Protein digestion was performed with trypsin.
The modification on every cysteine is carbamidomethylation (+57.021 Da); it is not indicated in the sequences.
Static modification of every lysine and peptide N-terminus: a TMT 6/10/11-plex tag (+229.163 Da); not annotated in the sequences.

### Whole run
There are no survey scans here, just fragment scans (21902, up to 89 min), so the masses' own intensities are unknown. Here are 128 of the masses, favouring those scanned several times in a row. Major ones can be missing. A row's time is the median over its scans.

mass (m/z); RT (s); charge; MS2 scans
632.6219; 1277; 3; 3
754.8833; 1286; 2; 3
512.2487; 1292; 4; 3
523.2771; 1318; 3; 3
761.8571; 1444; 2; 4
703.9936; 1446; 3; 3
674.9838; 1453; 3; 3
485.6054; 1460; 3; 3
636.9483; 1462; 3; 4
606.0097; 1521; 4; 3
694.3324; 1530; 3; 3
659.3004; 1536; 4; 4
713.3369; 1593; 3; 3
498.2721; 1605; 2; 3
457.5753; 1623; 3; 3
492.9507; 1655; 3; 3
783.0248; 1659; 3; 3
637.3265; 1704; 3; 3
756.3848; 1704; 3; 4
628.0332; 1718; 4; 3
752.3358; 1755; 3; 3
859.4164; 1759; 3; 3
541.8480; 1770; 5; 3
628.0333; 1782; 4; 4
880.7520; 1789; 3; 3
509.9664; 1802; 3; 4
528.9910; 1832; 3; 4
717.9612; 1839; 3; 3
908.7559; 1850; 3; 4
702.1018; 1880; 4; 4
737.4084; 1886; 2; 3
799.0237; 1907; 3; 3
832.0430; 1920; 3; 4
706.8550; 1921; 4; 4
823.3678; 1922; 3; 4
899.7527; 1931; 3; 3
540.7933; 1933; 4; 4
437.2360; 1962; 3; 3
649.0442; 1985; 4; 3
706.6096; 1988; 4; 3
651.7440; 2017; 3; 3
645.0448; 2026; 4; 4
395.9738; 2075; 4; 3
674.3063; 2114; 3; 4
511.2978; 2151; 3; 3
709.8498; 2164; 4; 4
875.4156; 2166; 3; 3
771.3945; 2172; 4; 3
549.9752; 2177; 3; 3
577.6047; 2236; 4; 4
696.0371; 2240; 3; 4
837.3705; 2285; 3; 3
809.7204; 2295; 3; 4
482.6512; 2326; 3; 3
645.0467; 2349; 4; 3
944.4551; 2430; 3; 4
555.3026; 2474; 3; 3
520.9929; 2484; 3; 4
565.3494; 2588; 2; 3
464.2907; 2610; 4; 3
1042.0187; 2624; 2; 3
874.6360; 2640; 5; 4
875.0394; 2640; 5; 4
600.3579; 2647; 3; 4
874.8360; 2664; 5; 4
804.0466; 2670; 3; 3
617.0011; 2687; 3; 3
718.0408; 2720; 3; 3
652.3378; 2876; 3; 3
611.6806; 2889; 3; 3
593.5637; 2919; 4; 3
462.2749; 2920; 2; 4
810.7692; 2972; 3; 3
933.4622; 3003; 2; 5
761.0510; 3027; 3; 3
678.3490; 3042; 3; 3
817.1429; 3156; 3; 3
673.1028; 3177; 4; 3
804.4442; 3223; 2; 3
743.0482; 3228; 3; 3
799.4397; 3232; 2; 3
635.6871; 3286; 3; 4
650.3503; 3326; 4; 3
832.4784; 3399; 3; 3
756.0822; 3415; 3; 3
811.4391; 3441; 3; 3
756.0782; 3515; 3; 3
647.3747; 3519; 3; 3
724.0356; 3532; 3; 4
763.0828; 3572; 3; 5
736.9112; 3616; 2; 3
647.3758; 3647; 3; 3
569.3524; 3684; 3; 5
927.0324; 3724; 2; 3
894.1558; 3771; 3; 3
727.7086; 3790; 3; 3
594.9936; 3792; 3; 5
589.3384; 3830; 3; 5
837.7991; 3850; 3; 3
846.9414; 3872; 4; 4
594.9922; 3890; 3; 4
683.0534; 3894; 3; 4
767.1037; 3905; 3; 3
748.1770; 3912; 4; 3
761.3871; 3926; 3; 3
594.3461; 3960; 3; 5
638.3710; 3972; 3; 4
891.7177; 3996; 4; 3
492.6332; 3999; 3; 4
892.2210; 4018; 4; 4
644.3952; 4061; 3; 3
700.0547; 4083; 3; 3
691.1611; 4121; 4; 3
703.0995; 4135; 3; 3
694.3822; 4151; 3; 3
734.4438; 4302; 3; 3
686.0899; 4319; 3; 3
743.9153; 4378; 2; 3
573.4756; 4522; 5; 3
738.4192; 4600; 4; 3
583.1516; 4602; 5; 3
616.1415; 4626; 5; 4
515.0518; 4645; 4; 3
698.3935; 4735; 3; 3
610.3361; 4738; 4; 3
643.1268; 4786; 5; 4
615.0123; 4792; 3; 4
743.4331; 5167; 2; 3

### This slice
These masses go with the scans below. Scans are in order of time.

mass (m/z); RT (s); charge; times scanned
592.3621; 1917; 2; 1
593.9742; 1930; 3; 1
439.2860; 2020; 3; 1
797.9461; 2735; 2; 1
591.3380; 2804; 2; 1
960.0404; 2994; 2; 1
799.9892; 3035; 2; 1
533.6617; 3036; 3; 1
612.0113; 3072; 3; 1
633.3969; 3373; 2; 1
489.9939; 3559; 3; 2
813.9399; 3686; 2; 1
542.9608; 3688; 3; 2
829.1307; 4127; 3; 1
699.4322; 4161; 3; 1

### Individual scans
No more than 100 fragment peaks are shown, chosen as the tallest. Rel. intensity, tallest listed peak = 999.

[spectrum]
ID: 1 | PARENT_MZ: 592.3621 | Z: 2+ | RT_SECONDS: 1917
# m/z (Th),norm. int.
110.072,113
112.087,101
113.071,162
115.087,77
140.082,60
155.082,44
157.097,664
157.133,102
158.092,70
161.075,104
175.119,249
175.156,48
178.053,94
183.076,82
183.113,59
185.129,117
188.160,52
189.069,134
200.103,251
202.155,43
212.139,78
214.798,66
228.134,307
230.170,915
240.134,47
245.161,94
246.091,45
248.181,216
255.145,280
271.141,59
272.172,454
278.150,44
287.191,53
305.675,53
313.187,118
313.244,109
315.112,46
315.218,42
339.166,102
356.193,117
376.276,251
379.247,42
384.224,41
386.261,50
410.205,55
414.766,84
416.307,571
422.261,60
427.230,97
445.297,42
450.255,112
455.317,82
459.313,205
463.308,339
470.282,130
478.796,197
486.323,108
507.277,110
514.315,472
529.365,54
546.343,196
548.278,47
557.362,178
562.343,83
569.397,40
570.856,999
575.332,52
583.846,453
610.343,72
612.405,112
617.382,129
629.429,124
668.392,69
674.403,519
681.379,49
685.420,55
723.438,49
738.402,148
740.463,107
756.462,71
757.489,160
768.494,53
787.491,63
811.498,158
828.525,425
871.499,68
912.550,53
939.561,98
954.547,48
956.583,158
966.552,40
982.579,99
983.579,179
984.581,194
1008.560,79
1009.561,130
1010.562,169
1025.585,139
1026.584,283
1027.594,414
Putative peptide: none found

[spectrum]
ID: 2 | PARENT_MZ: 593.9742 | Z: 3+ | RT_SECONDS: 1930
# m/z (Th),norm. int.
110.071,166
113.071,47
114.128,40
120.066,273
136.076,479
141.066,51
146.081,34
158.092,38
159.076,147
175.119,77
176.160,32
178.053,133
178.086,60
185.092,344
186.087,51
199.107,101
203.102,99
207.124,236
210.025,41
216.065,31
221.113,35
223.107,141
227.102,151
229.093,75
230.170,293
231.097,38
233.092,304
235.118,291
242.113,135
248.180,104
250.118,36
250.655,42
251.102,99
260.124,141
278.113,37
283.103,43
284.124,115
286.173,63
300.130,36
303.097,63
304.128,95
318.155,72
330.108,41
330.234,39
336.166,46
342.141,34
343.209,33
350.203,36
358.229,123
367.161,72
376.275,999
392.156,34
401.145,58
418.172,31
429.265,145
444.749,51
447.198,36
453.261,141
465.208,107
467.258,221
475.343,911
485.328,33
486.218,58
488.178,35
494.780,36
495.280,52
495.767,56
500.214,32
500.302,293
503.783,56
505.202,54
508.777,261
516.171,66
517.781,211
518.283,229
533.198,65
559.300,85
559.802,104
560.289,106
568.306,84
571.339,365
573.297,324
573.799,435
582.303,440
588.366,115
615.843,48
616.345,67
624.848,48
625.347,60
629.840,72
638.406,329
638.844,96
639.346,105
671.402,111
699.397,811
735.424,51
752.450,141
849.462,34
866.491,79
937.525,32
Putative peptide: QAAAQPHTEIPEGTT, 99%
Ion assignments: b(5) at 699.397, b(9)²⁺ at 582.303, b(9)-H2O²⁺ iso1 at 573.799, b(4) at 571.339, b(9)-H2O²⁺ at 573.297, cleaved tag at 230.170, b(3) at 500.302, y(1) at 120.066, b(8)-H2O²⁺ at 508.777, b(8)²⁺ iso1 at 518.283, b(7)²⁺ at 467.258, b(8)²⁺ at 517.781, immonium H at 110.071, b(2) at 429.265, y(3)-H2O at 260.124, b(1) at 358.229, internal PEG at 284.124, a(5) at 671.402, internal PHTE at 465.208, b(10)²⁺ iso1 at 639.346, y(2)-H2O at 203.102, b(10)²⁺ at 638.844, b(10)-H2O²⁺ at 629.840, internal PHT-H2O at 318.155, y(5)-H2O at 486.218, internal PHT at 336.166, a(1) at 330.234, y(2) at 221.113

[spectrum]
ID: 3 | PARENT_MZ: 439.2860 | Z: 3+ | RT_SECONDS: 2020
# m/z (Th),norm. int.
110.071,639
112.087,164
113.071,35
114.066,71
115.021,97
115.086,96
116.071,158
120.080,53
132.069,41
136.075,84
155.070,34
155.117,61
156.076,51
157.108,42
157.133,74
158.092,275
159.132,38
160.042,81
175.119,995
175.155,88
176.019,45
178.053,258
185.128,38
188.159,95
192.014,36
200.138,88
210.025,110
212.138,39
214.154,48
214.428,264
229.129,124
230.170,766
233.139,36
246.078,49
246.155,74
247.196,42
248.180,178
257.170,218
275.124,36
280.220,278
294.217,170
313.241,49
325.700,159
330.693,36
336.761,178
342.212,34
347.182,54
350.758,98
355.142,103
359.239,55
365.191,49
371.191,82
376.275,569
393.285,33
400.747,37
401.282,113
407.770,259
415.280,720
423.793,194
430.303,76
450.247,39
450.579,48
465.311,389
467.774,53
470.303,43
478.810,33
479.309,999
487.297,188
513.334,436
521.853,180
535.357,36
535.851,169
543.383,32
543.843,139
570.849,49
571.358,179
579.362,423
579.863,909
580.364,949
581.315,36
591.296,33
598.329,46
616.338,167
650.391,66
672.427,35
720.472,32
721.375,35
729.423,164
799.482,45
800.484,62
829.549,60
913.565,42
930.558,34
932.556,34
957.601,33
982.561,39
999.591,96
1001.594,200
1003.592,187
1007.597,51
Putative peptide: KIEQIAR, 95%
Ion assignments: b(4)²⁺ at 479.309, y(1) at 175.119, cleaved tag at 230.170, b(3)²⁺ at 415.280, y(1)-NH3 at 158.092, y(4) at 487.297, b(1)²⁺ at 294.217, b(5)²⁺ at 535.851, y(5) at 616.338, immonium R-NH3 at 112.087, y(6) at 729.423, y(2)-NH3 at 229.129, b(2)²⁺ at 350.758, internal IEQ at 371.191, y(2) at 246.155, b(3) at 829.549, y(3) at 359.239, y(5)-H2O at 598.329, b(4)-H2O²⁺ at 470.303, y(1)-H2O at 157.108, y(3)-NH3 at 342.212, b(4) at 957.601

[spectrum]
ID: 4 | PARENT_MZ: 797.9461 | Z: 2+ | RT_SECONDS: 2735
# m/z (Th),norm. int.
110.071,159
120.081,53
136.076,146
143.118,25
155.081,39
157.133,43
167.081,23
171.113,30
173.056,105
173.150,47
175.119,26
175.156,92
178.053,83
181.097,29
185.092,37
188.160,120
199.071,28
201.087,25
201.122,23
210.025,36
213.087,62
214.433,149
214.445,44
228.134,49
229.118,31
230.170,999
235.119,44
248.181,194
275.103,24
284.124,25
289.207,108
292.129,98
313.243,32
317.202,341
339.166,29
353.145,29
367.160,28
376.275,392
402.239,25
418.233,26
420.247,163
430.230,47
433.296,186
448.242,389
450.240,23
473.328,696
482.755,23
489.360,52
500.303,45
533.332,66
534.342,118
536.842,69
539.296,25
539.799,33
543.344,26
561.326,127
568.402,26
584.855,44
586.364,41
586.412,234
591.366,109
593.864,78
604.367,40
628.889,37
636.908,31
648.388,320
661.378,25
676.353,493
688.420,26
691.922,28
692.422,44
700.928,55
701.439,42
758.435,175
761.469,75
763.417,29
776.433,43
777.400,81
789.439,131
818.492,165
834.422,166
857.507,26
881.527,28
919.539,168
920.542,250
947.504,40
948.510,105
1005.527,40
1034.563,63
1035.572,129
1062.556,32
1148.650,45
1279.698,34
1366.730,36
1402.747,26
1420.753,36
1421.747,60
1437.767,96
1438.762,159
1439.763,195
Putative peptide: SMIDTGIGGTGK, 99%
Ion assignments: cleaved tag at 230.170, b(4) at 676.353, y(1) at 376.275, b(2) at 448.242, b(1) at 317.202, y(5) at 648.388, y(2) at 433.296, y(8) at 919.539, b(6) at 834.422, y(7) at 818.492, a(2) at 420.247, precursor-NH3²⁺ at 789.439, b(3) at 561.326, y(3) at 534.342, y(4) at 591.366, a(1) at 289.207, b(5) at 777.400, y(6) at 761.469, a(3) at 533.332, y(9) at 1034.563, internal GIG at 228.134, b(2)-H2O at 430.230, b(7) at 947.504

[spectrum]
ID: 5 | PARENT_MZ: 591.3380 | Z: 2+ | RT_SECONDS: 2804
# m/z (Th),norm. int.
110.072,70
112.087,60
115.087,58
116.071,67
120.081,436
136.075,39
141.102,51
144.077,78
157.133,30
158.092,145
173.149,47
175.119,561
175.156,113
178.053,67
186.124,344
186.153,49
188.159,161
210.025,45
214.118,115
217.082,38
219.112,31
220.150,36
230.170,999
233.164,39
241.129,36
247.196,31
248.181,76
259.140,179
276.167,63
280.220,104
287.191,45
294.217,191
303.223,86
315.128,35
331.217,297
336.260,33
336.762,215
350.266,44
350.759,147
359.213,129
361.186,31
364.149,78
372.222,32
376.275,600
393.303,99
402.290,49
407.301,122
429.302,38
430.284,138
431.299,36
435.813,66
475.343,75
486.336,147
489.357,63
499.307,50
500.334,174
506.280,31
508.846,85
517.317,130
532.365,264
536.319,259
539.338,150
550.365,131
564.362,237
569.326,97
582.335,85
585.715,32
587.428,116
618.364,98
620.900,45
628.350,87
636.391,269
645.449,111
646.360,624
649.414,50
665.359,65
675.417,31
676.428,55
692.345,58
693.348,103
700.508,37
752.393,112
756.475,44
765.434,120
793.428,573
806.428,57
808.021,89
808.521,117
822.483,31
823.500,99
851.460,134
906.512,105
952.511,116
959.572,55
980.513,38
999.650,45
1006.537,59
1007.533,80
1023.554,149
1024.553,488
Putative peptide: TVSEFITR, 98%
Ion assignments: cleaved tag at 230.170, b(4) at 646.360, b(5) at 793.428, y(1) at 175.119, immonium F at 120.081, b(1) at 331.217, y(4) at 536.319, y(2)-NH3 at 259.140, y(1)-NH3 at 158.092, b(2) at 430.284, y(7) at 851.460, b(3) at 517.317, a(5) at 765.434, y(6) at 752.393, b(6) at 906.512, a(4) at 618.364, b(4)-H2O at 628.350, a(1) at 303.223, precursor-H2O²⁺ at 582.335, internal SEF at 364.149, y(5) at 665.359, y(2) at 276.167, immonium R-NH3 at 112.087, b(3)-H2O at 499.307, a(2) at 402.290, y(3)-NH3 at 372.222

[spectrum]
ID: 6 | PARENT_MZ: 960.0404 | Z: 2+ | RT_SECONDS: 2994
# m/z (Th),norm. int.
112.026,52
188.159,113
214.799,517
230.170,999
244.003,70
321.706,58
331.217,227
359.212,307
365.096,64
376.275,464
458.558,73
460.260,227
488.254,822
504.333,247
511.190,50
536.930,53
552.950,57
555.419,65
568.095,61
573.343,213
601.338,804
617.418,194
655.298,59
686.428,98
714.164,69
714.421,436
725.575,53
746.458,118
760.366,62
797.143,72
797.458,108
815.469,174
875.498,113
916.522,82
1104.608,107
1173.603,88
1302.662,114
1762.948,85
Putative peptide: EELLTTQEELQK, 99%
Ion assignments: cleaved tag at 230.170, b(2) at 488.254, b(3) at 601.338, y(1) at 376.275, b(4) at 714.421, b(1) at 359.212, y(2) at 504.333, a(1) at 331.217, a(2) at 460.260, a(3) at 573.343, y(3) at 617.418, b(5) at 815.469, y(4) at 746.458, b(9) at 1302.662, y(5) at 875.498, b(5)-H2O at 797.458, y(7) at 1104.608, a(4) at 686.428, b(6) at 916.522

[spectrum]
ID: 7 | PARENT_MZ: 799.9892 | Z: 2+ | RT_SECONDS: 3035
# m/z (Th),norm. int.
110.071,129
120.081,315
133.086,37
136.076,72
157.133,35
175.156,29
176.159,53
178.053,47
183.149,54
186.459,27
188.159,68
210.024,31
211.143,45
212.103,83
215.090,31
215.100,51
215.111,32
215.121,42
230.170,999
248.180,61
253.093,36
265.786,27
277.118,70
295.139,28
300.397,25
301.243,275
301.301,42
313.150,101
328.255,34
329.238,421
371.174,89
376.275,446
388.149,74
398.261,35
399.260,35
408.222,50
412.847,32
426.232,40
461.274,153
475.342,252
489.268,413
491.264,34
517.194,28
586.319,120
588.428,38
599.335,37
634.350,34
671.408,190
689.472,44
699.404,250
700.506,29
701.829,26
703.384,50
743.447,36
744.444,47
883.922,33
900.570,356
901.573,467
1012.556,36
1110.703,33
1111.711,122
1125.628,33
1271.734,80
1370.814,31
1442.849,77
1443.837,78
Putative peptide: VCPIPNTIVK, 99%
Ion assignments: cleaved tag at 230.170, y(1) at 376.275, b(1) at 329.238, b(2) at 489.268, y(6) at 900.570, a(1) at 301.243, y(2) at 475.342, b(4) at 699.404, a(4) at 671.408, a(2) at 461.274, b(3) at 586.319, internal PNT at 313.150, internal CPI at 371.174, y(4) at 689.472, internal IPNT at 426.232, y(3) at 588.428, y(8) at 1110.703, internal PNT-H2O at 295.139

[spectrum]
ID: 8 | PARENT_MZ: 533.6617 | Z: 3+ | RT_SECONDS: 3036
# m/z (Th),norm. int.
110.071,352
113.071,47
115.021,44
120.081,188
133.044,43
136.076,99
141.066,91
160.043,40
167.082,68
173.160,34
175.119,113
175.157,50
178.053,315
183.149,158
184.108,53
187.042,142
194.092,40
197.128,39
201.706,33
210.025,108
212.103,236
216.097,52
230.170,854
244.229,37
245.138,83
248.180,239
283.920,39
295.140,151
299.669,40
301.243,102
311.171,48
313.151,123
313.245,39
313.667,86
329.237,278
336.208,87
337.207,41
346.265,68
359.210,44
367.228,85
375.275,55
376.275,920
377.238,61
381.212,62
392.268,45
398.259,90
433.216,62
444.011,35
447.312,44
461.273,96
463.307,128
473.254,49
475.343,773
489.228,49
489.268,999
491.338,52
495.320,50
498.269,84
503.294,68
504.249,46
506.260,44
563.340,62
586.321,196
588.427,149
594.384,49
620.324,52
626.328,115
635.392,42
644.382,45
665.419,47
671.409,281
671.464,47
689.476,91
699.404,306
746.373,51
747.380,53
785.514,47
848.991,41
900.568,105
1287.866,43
Same neutral mass as scan 7, in a different charge state and at about the same time. The peaks in common include that scan's b(2), b(3), b(4), y(1), y(2), y(3), y(4) and y(6).
Putative peptide: VCPIPNTIVK, 99%
Ion assignments: b(2) at 489.268, y(1) at 376.275, cleaved tag at 230.170, y(2) at 475.343, b(4) at 699.404, a(4) at 671.409, b(1) at 329.237, b(3) at 586.321, internal PNT-H2O at 295.140, y(3) at 588.427, internal PNT at 313.151, y(6) at 900.568, a(1) at 301.243, a(2) at 461.273, y(4) at 689.476, y(4)-H2O at 671.464, y(5)-H2O at 785.514, immonium C(cam) at 133.044

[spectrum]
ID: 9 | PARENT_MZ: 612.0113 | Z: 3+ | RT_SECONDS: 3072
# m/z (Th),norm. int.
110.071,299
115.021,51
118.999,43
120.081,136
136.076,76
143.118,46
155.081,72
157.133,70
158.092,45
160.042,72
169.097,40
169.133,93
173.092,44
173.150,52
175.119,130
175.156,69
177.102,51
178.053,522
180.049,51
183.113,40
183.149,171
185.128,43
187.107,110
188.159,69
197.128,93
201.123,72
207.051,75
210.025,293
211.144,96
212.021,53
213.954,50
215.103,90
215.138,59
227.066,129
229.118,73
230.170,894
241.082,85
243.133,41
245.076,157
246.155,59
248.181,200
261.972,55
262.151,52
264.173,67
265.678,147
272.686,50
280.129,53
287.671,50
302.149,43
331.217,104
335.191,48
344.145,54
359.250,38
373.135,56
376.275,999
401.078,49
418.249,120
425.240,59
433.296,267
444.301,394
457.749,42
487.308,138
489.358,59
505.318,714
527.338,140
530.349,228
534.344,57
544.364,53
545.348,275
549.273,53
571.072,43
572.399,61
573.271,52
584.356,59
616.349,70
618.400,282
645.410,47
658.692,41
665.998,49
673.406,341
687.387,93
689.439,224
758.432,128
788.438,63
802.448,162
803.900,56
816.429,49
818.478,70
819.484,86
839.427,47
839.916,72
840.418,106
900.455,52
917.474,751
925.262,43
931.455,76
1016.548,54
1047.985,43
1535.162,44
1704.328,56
Putative peptide: TLTQEDVEALEK, 99%
Ion assignments: y(1) at 376.275, cleaved tag at 230.170, b(6) at 917.474, y(2) at 505.318, b(2) at 444.301, b(4) at 673.406, y(3) at 618.400, b(3) at 545.348, y(4) at 689.439, b(5) at 802.448, b(3)-H2O at 527.338, y(2)-H2O at 487.308, b(1) at 331.217, y(5) at 818.478, internal QED at 373.135, b(7) at 1016.548, internal EDV at 344.145, b(6)-NH3 at 900.455, a(4) at 645.410, y(1)-NH3 at 359.250

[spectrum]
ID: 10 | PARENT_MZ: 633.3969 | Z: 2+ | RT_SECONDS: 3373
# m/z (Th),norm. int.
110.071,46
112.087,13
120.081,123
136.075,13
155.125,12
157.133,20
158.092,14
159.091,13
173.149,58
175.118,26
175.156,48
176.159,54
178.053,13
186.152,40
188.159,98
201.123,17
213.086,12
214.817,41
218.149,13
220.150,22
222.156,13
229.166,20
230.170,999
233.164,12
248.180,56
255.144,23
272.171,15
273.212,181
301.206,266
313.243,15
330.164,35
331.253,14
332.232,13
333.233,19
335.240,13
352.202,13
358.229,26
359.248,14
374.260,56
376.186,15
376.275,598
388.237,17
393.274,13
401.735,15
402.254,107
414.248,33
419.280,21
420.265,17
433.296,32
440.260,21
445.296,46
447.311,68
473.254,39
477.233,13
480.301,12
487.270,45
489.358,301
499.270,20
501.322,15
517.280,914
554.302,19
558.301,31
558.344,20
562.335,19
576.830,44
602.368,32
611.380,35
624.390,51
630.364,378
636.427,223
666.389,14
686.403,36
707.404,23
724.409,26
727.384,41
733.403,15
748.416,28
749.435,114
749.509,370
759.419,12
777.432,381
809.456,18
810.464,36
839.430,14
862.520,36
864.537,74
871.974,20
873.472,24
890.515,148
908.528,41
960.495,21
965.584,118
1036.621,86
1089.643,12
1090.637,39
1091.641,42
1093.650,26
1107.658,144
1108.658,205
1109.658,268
Putative peptide: ATDLFLK, 99%
Ion assignments: cleaved tag at 230.170, b(3) at 517.280, y(1) at 376.275, b(5) at 777.432, b(4) at 630.364, y(4) at 749.509, y(2) at 489.358, b(1) at 301.206, y(3) at 636.427, a(1) at 273.212, b(6) at 890.515, immonium F at 120.081, y(6) at 965.584, a(5) at 749.435, b(2) at 402.254, y(5) at 864.537, a(2) at 374.260, precursor-H2O²⁺ at 624.390, a(6) at 862.520, internal TDL at 330.164, a(4) at 602.368, b(3)-H2O at 499.270, internal DLF at 376.186, y(1)-NH3 at 359.248, internal TDLF at 477.233, b(5)-H2O at 759.419
Likely also present: AADALRLPDWDAK (3+), giving y(2) at 447.311, b(3) at 487.270, y(3) at 562.335, y(4) at 748.416, y(6) at 960.495

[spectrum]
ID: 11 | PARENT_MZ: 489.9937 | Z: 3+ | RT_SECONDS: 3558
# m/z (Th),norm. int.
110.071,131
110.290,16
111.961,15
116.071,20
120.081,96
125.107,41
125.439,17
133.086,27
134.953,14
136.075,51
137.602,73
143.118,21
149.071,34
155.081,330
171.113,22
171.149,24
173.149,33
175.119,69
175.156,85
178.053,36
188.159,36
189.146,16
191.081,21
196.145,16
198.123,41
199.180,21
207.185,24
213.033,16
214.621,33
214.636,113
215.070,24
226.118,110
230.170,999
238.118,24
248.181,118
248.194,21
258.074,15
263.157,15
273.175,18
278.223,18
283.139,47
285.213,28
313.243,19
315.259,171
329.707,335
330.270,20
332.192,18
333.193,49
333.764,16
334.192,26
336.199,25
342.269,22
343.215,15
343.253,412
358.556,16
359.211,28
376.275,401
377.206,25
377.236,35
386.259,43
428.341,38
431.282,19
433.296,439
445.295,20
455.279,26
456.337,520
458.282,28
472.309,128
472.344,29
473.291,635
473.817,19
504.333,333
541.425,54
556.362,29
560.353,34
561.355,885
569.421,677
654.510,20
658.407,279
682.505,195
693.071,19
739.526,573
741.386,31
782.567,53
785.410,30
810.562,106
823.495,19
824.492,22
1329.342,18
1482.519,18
Putative peptide: IILLGAPGAGK, 99%
Ion assignments: cleaved tag at 230.170, y(4) at 561.355, b(3) at 569.421, b(5) at 739.526, b(2) at 456.337, y(2) at 433.296, b(1) at 343.253, y(1) at 376.275, y(5)²⁺ at 329.707, y(3) at 504.333, internal PG at 155.081, y(5) at 658.407, b(4) at 682.505, a(1) at 315.259, internal GAP at 226.118, b(6) at 810.562, a(3) at 541.425, a(6) at 782.567, internal GAPG at 283.139, a(2) at 428.341, internal LG at 171.113, internal LG-CO at 143.118, a(4) at 654.510

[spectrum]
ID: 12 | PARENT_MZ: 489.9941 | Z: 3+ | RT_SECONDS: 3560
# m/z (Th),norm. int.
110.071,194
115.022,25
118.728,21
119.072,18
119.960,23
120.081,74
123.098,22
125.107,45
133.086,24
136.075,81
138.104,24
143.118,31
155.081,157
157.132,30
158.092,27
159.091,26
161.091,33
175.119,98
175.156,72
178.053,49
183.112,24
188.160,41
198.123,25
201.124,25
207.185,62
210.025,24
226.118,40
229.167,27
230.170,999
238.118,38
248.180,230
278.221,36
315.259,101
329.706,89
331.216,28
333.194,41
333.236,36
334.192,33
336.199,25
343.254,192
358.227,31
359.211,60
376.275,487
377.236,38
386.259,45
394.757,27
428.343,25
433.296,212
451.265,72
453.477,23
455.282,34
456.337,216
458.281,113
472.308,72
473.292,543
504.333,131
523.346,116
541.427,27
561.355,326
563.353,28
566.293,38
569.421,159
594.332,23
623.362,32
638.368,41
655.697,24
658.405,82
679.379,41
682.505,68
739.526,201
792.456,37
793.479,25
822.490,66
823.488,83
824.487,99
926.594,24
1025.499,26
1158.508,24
Same precursor as scan 11 and at about the same time. Recurring here: that scan's b(4), b(5), y(1), y(2), y(3), y(4), y(5) and y(5)²⁺.
Putative peptide: IILLGAPGAGK, 99%
Ion assignments: cleaved tag at 230.170, y(1) at 376.275, y(4) at 561.355, b(2) at 456.337, y(2) at 433.296, b(5) at 739.526, b(1) at 343.254, b(3) at 569.421, y(3) at 504.333, a(1) at 315.259, y(5)²⁺ at 329.706, y(5) at 658.405, b(4) at 682.505, internal GAP at 226.118, a(3) at 541.427, a(2) at 428.343

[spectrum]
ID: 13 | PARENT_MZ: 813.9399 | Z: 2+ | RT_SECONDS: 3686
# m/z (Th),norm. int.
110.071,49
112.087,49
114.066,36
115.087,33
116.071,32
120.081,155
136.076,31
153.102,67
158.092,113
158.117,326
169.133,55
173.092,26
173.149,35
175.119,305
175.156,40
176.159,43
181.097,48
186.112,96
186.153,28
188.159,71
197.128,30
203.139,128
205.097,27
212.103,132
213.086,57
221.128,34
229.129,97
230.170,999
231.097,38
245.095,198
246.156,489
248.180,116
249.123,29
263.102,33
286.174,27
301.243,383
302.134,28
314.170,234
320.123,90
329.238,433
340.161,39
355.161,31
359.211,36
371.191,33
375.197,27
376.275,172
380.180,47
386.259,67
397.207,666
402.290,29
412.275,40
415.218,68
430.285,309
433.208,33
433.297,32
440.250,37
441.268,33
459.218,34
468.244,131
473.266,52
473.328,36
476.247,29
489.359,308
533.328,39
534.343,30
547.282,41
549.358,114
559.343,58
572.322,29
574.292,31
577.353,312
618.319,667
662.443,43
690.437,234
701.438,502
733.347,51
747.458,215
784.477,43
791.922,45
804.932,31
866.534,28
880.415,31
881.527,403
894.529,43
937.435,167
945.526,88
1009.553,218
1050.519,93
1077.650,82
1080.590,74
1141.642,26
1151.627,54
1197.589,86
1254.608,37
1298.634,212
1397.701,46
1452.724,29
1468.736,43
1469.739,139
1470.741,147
Putative peptide: VTFLGFDAATEAR, 99%
Ion assignments: cleaved tag at 230.170, y(6) at 618.319, y(2) at 246.156, b(1) at 329.238, a(1) at 301.243, b(3) at 577.353, b(2) at 430.285, y(1) at 175.119, b(4) at 690.437, b(7) at 1009.553, b(5) at 747.458, y(12) at 1298.634, y(9) at 937.435, immonium F at 120.081, a(3) at 549.358, y(1)-NH3 at 158.092, y(2)-NH3 at 229.129, y(10) at 1050.519, internal GFD at 320.123, y(11) at 1197.589, b(8) at 1080.590, b(3)-H2O at 559.343, internal TE-H2O at 213.086, b(9) at 1151.627, y(7) at 733.347, immonium R-NH3 at 112.087, a(4) at 662.443, b(6) at 894.529, y(5) at 547.282, b(2)-H2O at 412.275, internal TE at 231.097, internal TF-CO at 221.128, y(4)-NH3 at 459.218, internal LGFD at 433.208, internal FD at 263.102, precursor-H2O²⁺ at 804.932, y(8) at 880.415, internal TF at 249.123, y(4) at 476.247, a(2) at 402.290, a(6) at 866.534, internal ATE at 302.134, internal GF at 205.097, y(3) at 375.197, internal AT at 173.092

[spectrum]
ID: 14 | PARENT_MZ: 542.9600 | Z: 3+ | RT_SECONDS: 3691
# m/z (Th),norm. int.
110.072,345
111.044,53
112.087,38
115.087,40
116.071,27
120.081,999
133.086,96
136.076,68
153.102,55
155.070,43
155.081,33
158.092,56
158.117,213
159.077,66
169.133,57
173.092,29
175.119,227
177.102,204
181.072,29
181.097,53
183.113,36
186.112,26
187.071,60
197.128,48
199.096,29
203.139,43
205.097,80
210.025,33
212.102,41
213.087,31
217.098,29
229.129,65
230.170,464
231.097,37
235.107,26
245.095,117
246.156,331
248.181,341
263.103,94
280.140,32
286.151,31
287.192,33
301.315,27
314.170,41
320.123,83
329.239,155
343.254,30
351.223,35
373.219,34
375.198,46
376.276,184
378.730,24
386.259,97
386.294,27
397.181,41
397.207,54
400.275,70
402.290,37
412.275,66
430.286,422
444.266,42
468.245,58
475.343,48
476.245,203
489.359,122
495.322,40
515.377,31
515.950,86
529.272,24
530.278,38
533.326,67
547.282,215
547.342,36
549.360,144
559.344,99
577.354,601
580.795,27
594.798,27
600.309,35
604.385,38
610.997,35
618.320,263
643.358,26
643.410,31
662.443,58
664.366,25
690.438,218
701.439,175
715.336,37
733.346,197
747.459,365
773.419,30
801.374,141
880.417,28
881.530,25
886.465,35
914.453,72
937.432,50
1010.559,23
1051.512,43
Same neutral mass as scan 13, in a different charge state and at about the same time. Recurring here: that scan's y(2), y(3), y(4), y(5), y(6), y(7), y(8) and y(9).
Putative peptide: VTFLGFDAATEAR, 99%
Ion assignments: immonium F at 120.081, b(3) at 577.354, cleaved tag at 230.170, b(2) at 430.286, b(5) at 747.459, y(2) at 246.156, y(6) at 618.320, y(1) at 175.119, b(4) at 690.438, y(5) at 547.282, internal GF-CO at 177.102, y(4) at 476.245, y(7) at 733.346, b(1) at 329.239, a(3) at 549.360, b(3)-H2O at 559.344, internal FD at 263.103, internal GFD at 320.123, internal GF at 205.097, internal DA-CO at 159.077, b(2)-H2O at 412.275, y(2)-NH3 at 229.129, internal DA at 187.071, a(4) at 662.443, y(1)-NH3 at 158.092, y(9) at 937.432, y(3) at 375.198, immonium R-NH3 at 112.087, a(2) at 402.290, y(7)-H2O at 715.336, internal TE at 231.097, y(6)-H2O at 600.309, internal AT-H2O at 155.081, internal TE-H2O at 213.087, internal AT at 173.092, y(8) at 880.417, internal FD-CO at 235.107, y(5)-H2O at 529.272

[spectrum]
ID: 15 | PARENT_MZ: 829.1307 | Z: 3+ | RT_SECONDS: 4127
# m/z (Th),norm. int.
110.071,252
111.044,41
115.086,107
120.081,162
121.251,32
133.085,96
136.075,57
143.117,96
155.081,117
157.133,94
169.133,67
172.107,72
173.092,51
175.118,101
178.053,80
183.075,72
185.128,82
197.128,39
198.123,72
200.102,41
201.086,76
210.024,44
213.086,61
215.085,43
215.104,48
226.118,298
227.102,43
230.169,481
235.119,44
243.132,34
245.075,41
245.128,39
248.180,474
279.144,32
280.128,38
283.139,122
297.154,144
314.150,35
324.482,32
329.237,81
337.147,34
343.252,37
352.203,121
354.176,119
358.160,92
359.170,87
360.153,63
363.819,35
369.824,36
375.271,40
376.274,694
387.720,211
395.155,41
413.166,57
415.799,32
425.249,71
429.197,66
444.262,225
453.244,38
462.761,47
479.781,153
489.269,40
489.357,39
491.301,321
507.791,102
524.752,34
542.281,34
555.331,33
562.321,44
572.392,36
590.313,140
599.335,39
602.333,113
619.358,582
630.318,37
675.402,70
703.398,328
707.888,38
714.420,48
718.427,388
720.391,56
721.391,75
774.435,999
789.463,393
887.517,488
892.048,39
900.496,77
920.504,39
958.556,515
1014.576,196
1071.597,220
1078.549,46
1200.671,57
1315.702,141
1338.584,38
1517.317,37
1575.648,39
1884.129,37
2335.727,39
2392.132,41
Putative peptide: VCTLALALEDVGPQAVQDK, 99%
Ion assignments: b(5) at 774.435, y(1) at 376.274, y(3) at 619.358, b(7) at 958.556, b(6) at 887.517, cleaved tag at 230.169, y(5) at 789.463, y(4) at 718.427, b(4) at 703.398, y(2) at 491.301, internal PQ at 226.118, y(8) at 1071.597, y(7) at 1014.576, internal PQA at 297.154, b(10) at 1315.702, b(3) at 590.313, internal GPQ at 283.139, internal GPQA at 354.176, internal GP at 155.081, y(3)-NH3 at 602.333, y(7)²⁺ at 507.791, internal LA-CO at 157.133, internal LED at 358.160, internal LA at 185.128, b(1) at 329.237, y(6)-NH3 at 900.496, internal PQ-CO at 198.123, internal QA-CO at 172.107, a(4) at 675.402, internal ALED at 429.197, b(9) at 1200.671, internal DV at 215.104, a(3) at 562.321, internal ED at 245.075, internal QA at 200.102, b(2) at 489.269, internal LE at 243.132

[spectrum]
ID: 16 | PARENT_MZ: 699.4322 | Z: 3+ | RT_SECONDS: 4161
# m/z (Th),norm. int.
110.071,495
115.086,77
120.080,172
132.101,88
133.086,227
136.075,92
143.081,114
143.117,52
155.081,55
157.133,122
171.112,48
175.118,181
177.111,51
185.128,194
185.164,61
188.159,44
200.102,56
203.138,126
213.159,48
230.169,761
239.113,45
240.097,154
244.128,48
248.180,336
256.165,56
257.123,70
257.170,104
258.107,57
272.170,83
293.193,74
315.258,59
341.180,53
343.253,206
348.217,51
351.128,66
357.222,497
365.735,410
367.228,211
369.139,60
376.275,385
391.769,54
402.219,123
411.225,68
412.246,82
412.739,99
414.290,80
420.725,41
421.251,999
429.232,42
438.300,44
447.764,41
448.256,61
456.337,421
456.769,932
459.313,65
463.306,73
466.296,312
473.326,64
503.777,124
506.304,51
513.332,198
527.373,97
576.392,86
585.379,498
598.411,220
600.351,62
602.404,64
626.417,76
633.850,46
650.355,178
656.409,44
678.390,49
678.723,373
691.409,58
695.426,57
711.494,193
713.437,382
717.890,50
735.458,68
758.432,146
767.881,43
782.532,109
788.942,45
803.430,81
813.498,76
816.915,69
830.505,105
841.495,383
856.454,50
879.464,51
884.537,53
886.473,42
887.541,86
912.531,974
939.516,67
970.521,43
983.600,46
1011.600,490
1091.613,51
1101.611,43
Putative peptide: LAIALAQEGGIGFIHK, 85%
Ion assignments: cleaved tag at 230.169, immonium H at 110.071, y(1) at 376.275, b(4) at 598.411, b(1) at 343.253, y(2) at 513.332, b(5) at 711.494, immonium F at 120.080, b(6) at 782.532, y(5) at 830.505, y(2)²⁺ at 257.170, b(3) at 527.373, b(2) at 414.290, y(3) at 626.417, a(1) at 315.258

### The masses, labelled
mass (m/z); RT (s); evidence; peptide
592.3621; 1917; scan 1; unlabelled
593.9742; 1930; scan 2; QAAAQPHTEIPEGTT
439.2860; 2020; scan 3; KIEQIAR
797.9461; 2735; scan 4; SMIDTGIGGTGK
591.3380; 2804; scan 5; TVSEFITR
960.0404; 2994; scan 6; EELLTTQEELQK
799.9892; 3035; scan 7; VCPIPNTIVK
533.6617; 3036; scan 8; VCPIPNTIVK
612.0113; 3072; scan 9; TLTQEDVEALEK
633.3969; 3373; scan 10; ATDLFLK
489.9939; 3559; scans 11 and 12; IILLGAPGAGK
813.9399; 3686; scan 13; VTFLGFDAATEAR
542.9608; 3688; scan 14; VTFLGFDAATEAR
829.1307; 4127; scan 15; VCTLALALEDVGPQAVQDK
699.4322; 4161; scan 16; LAIALAQEGGIGFIHK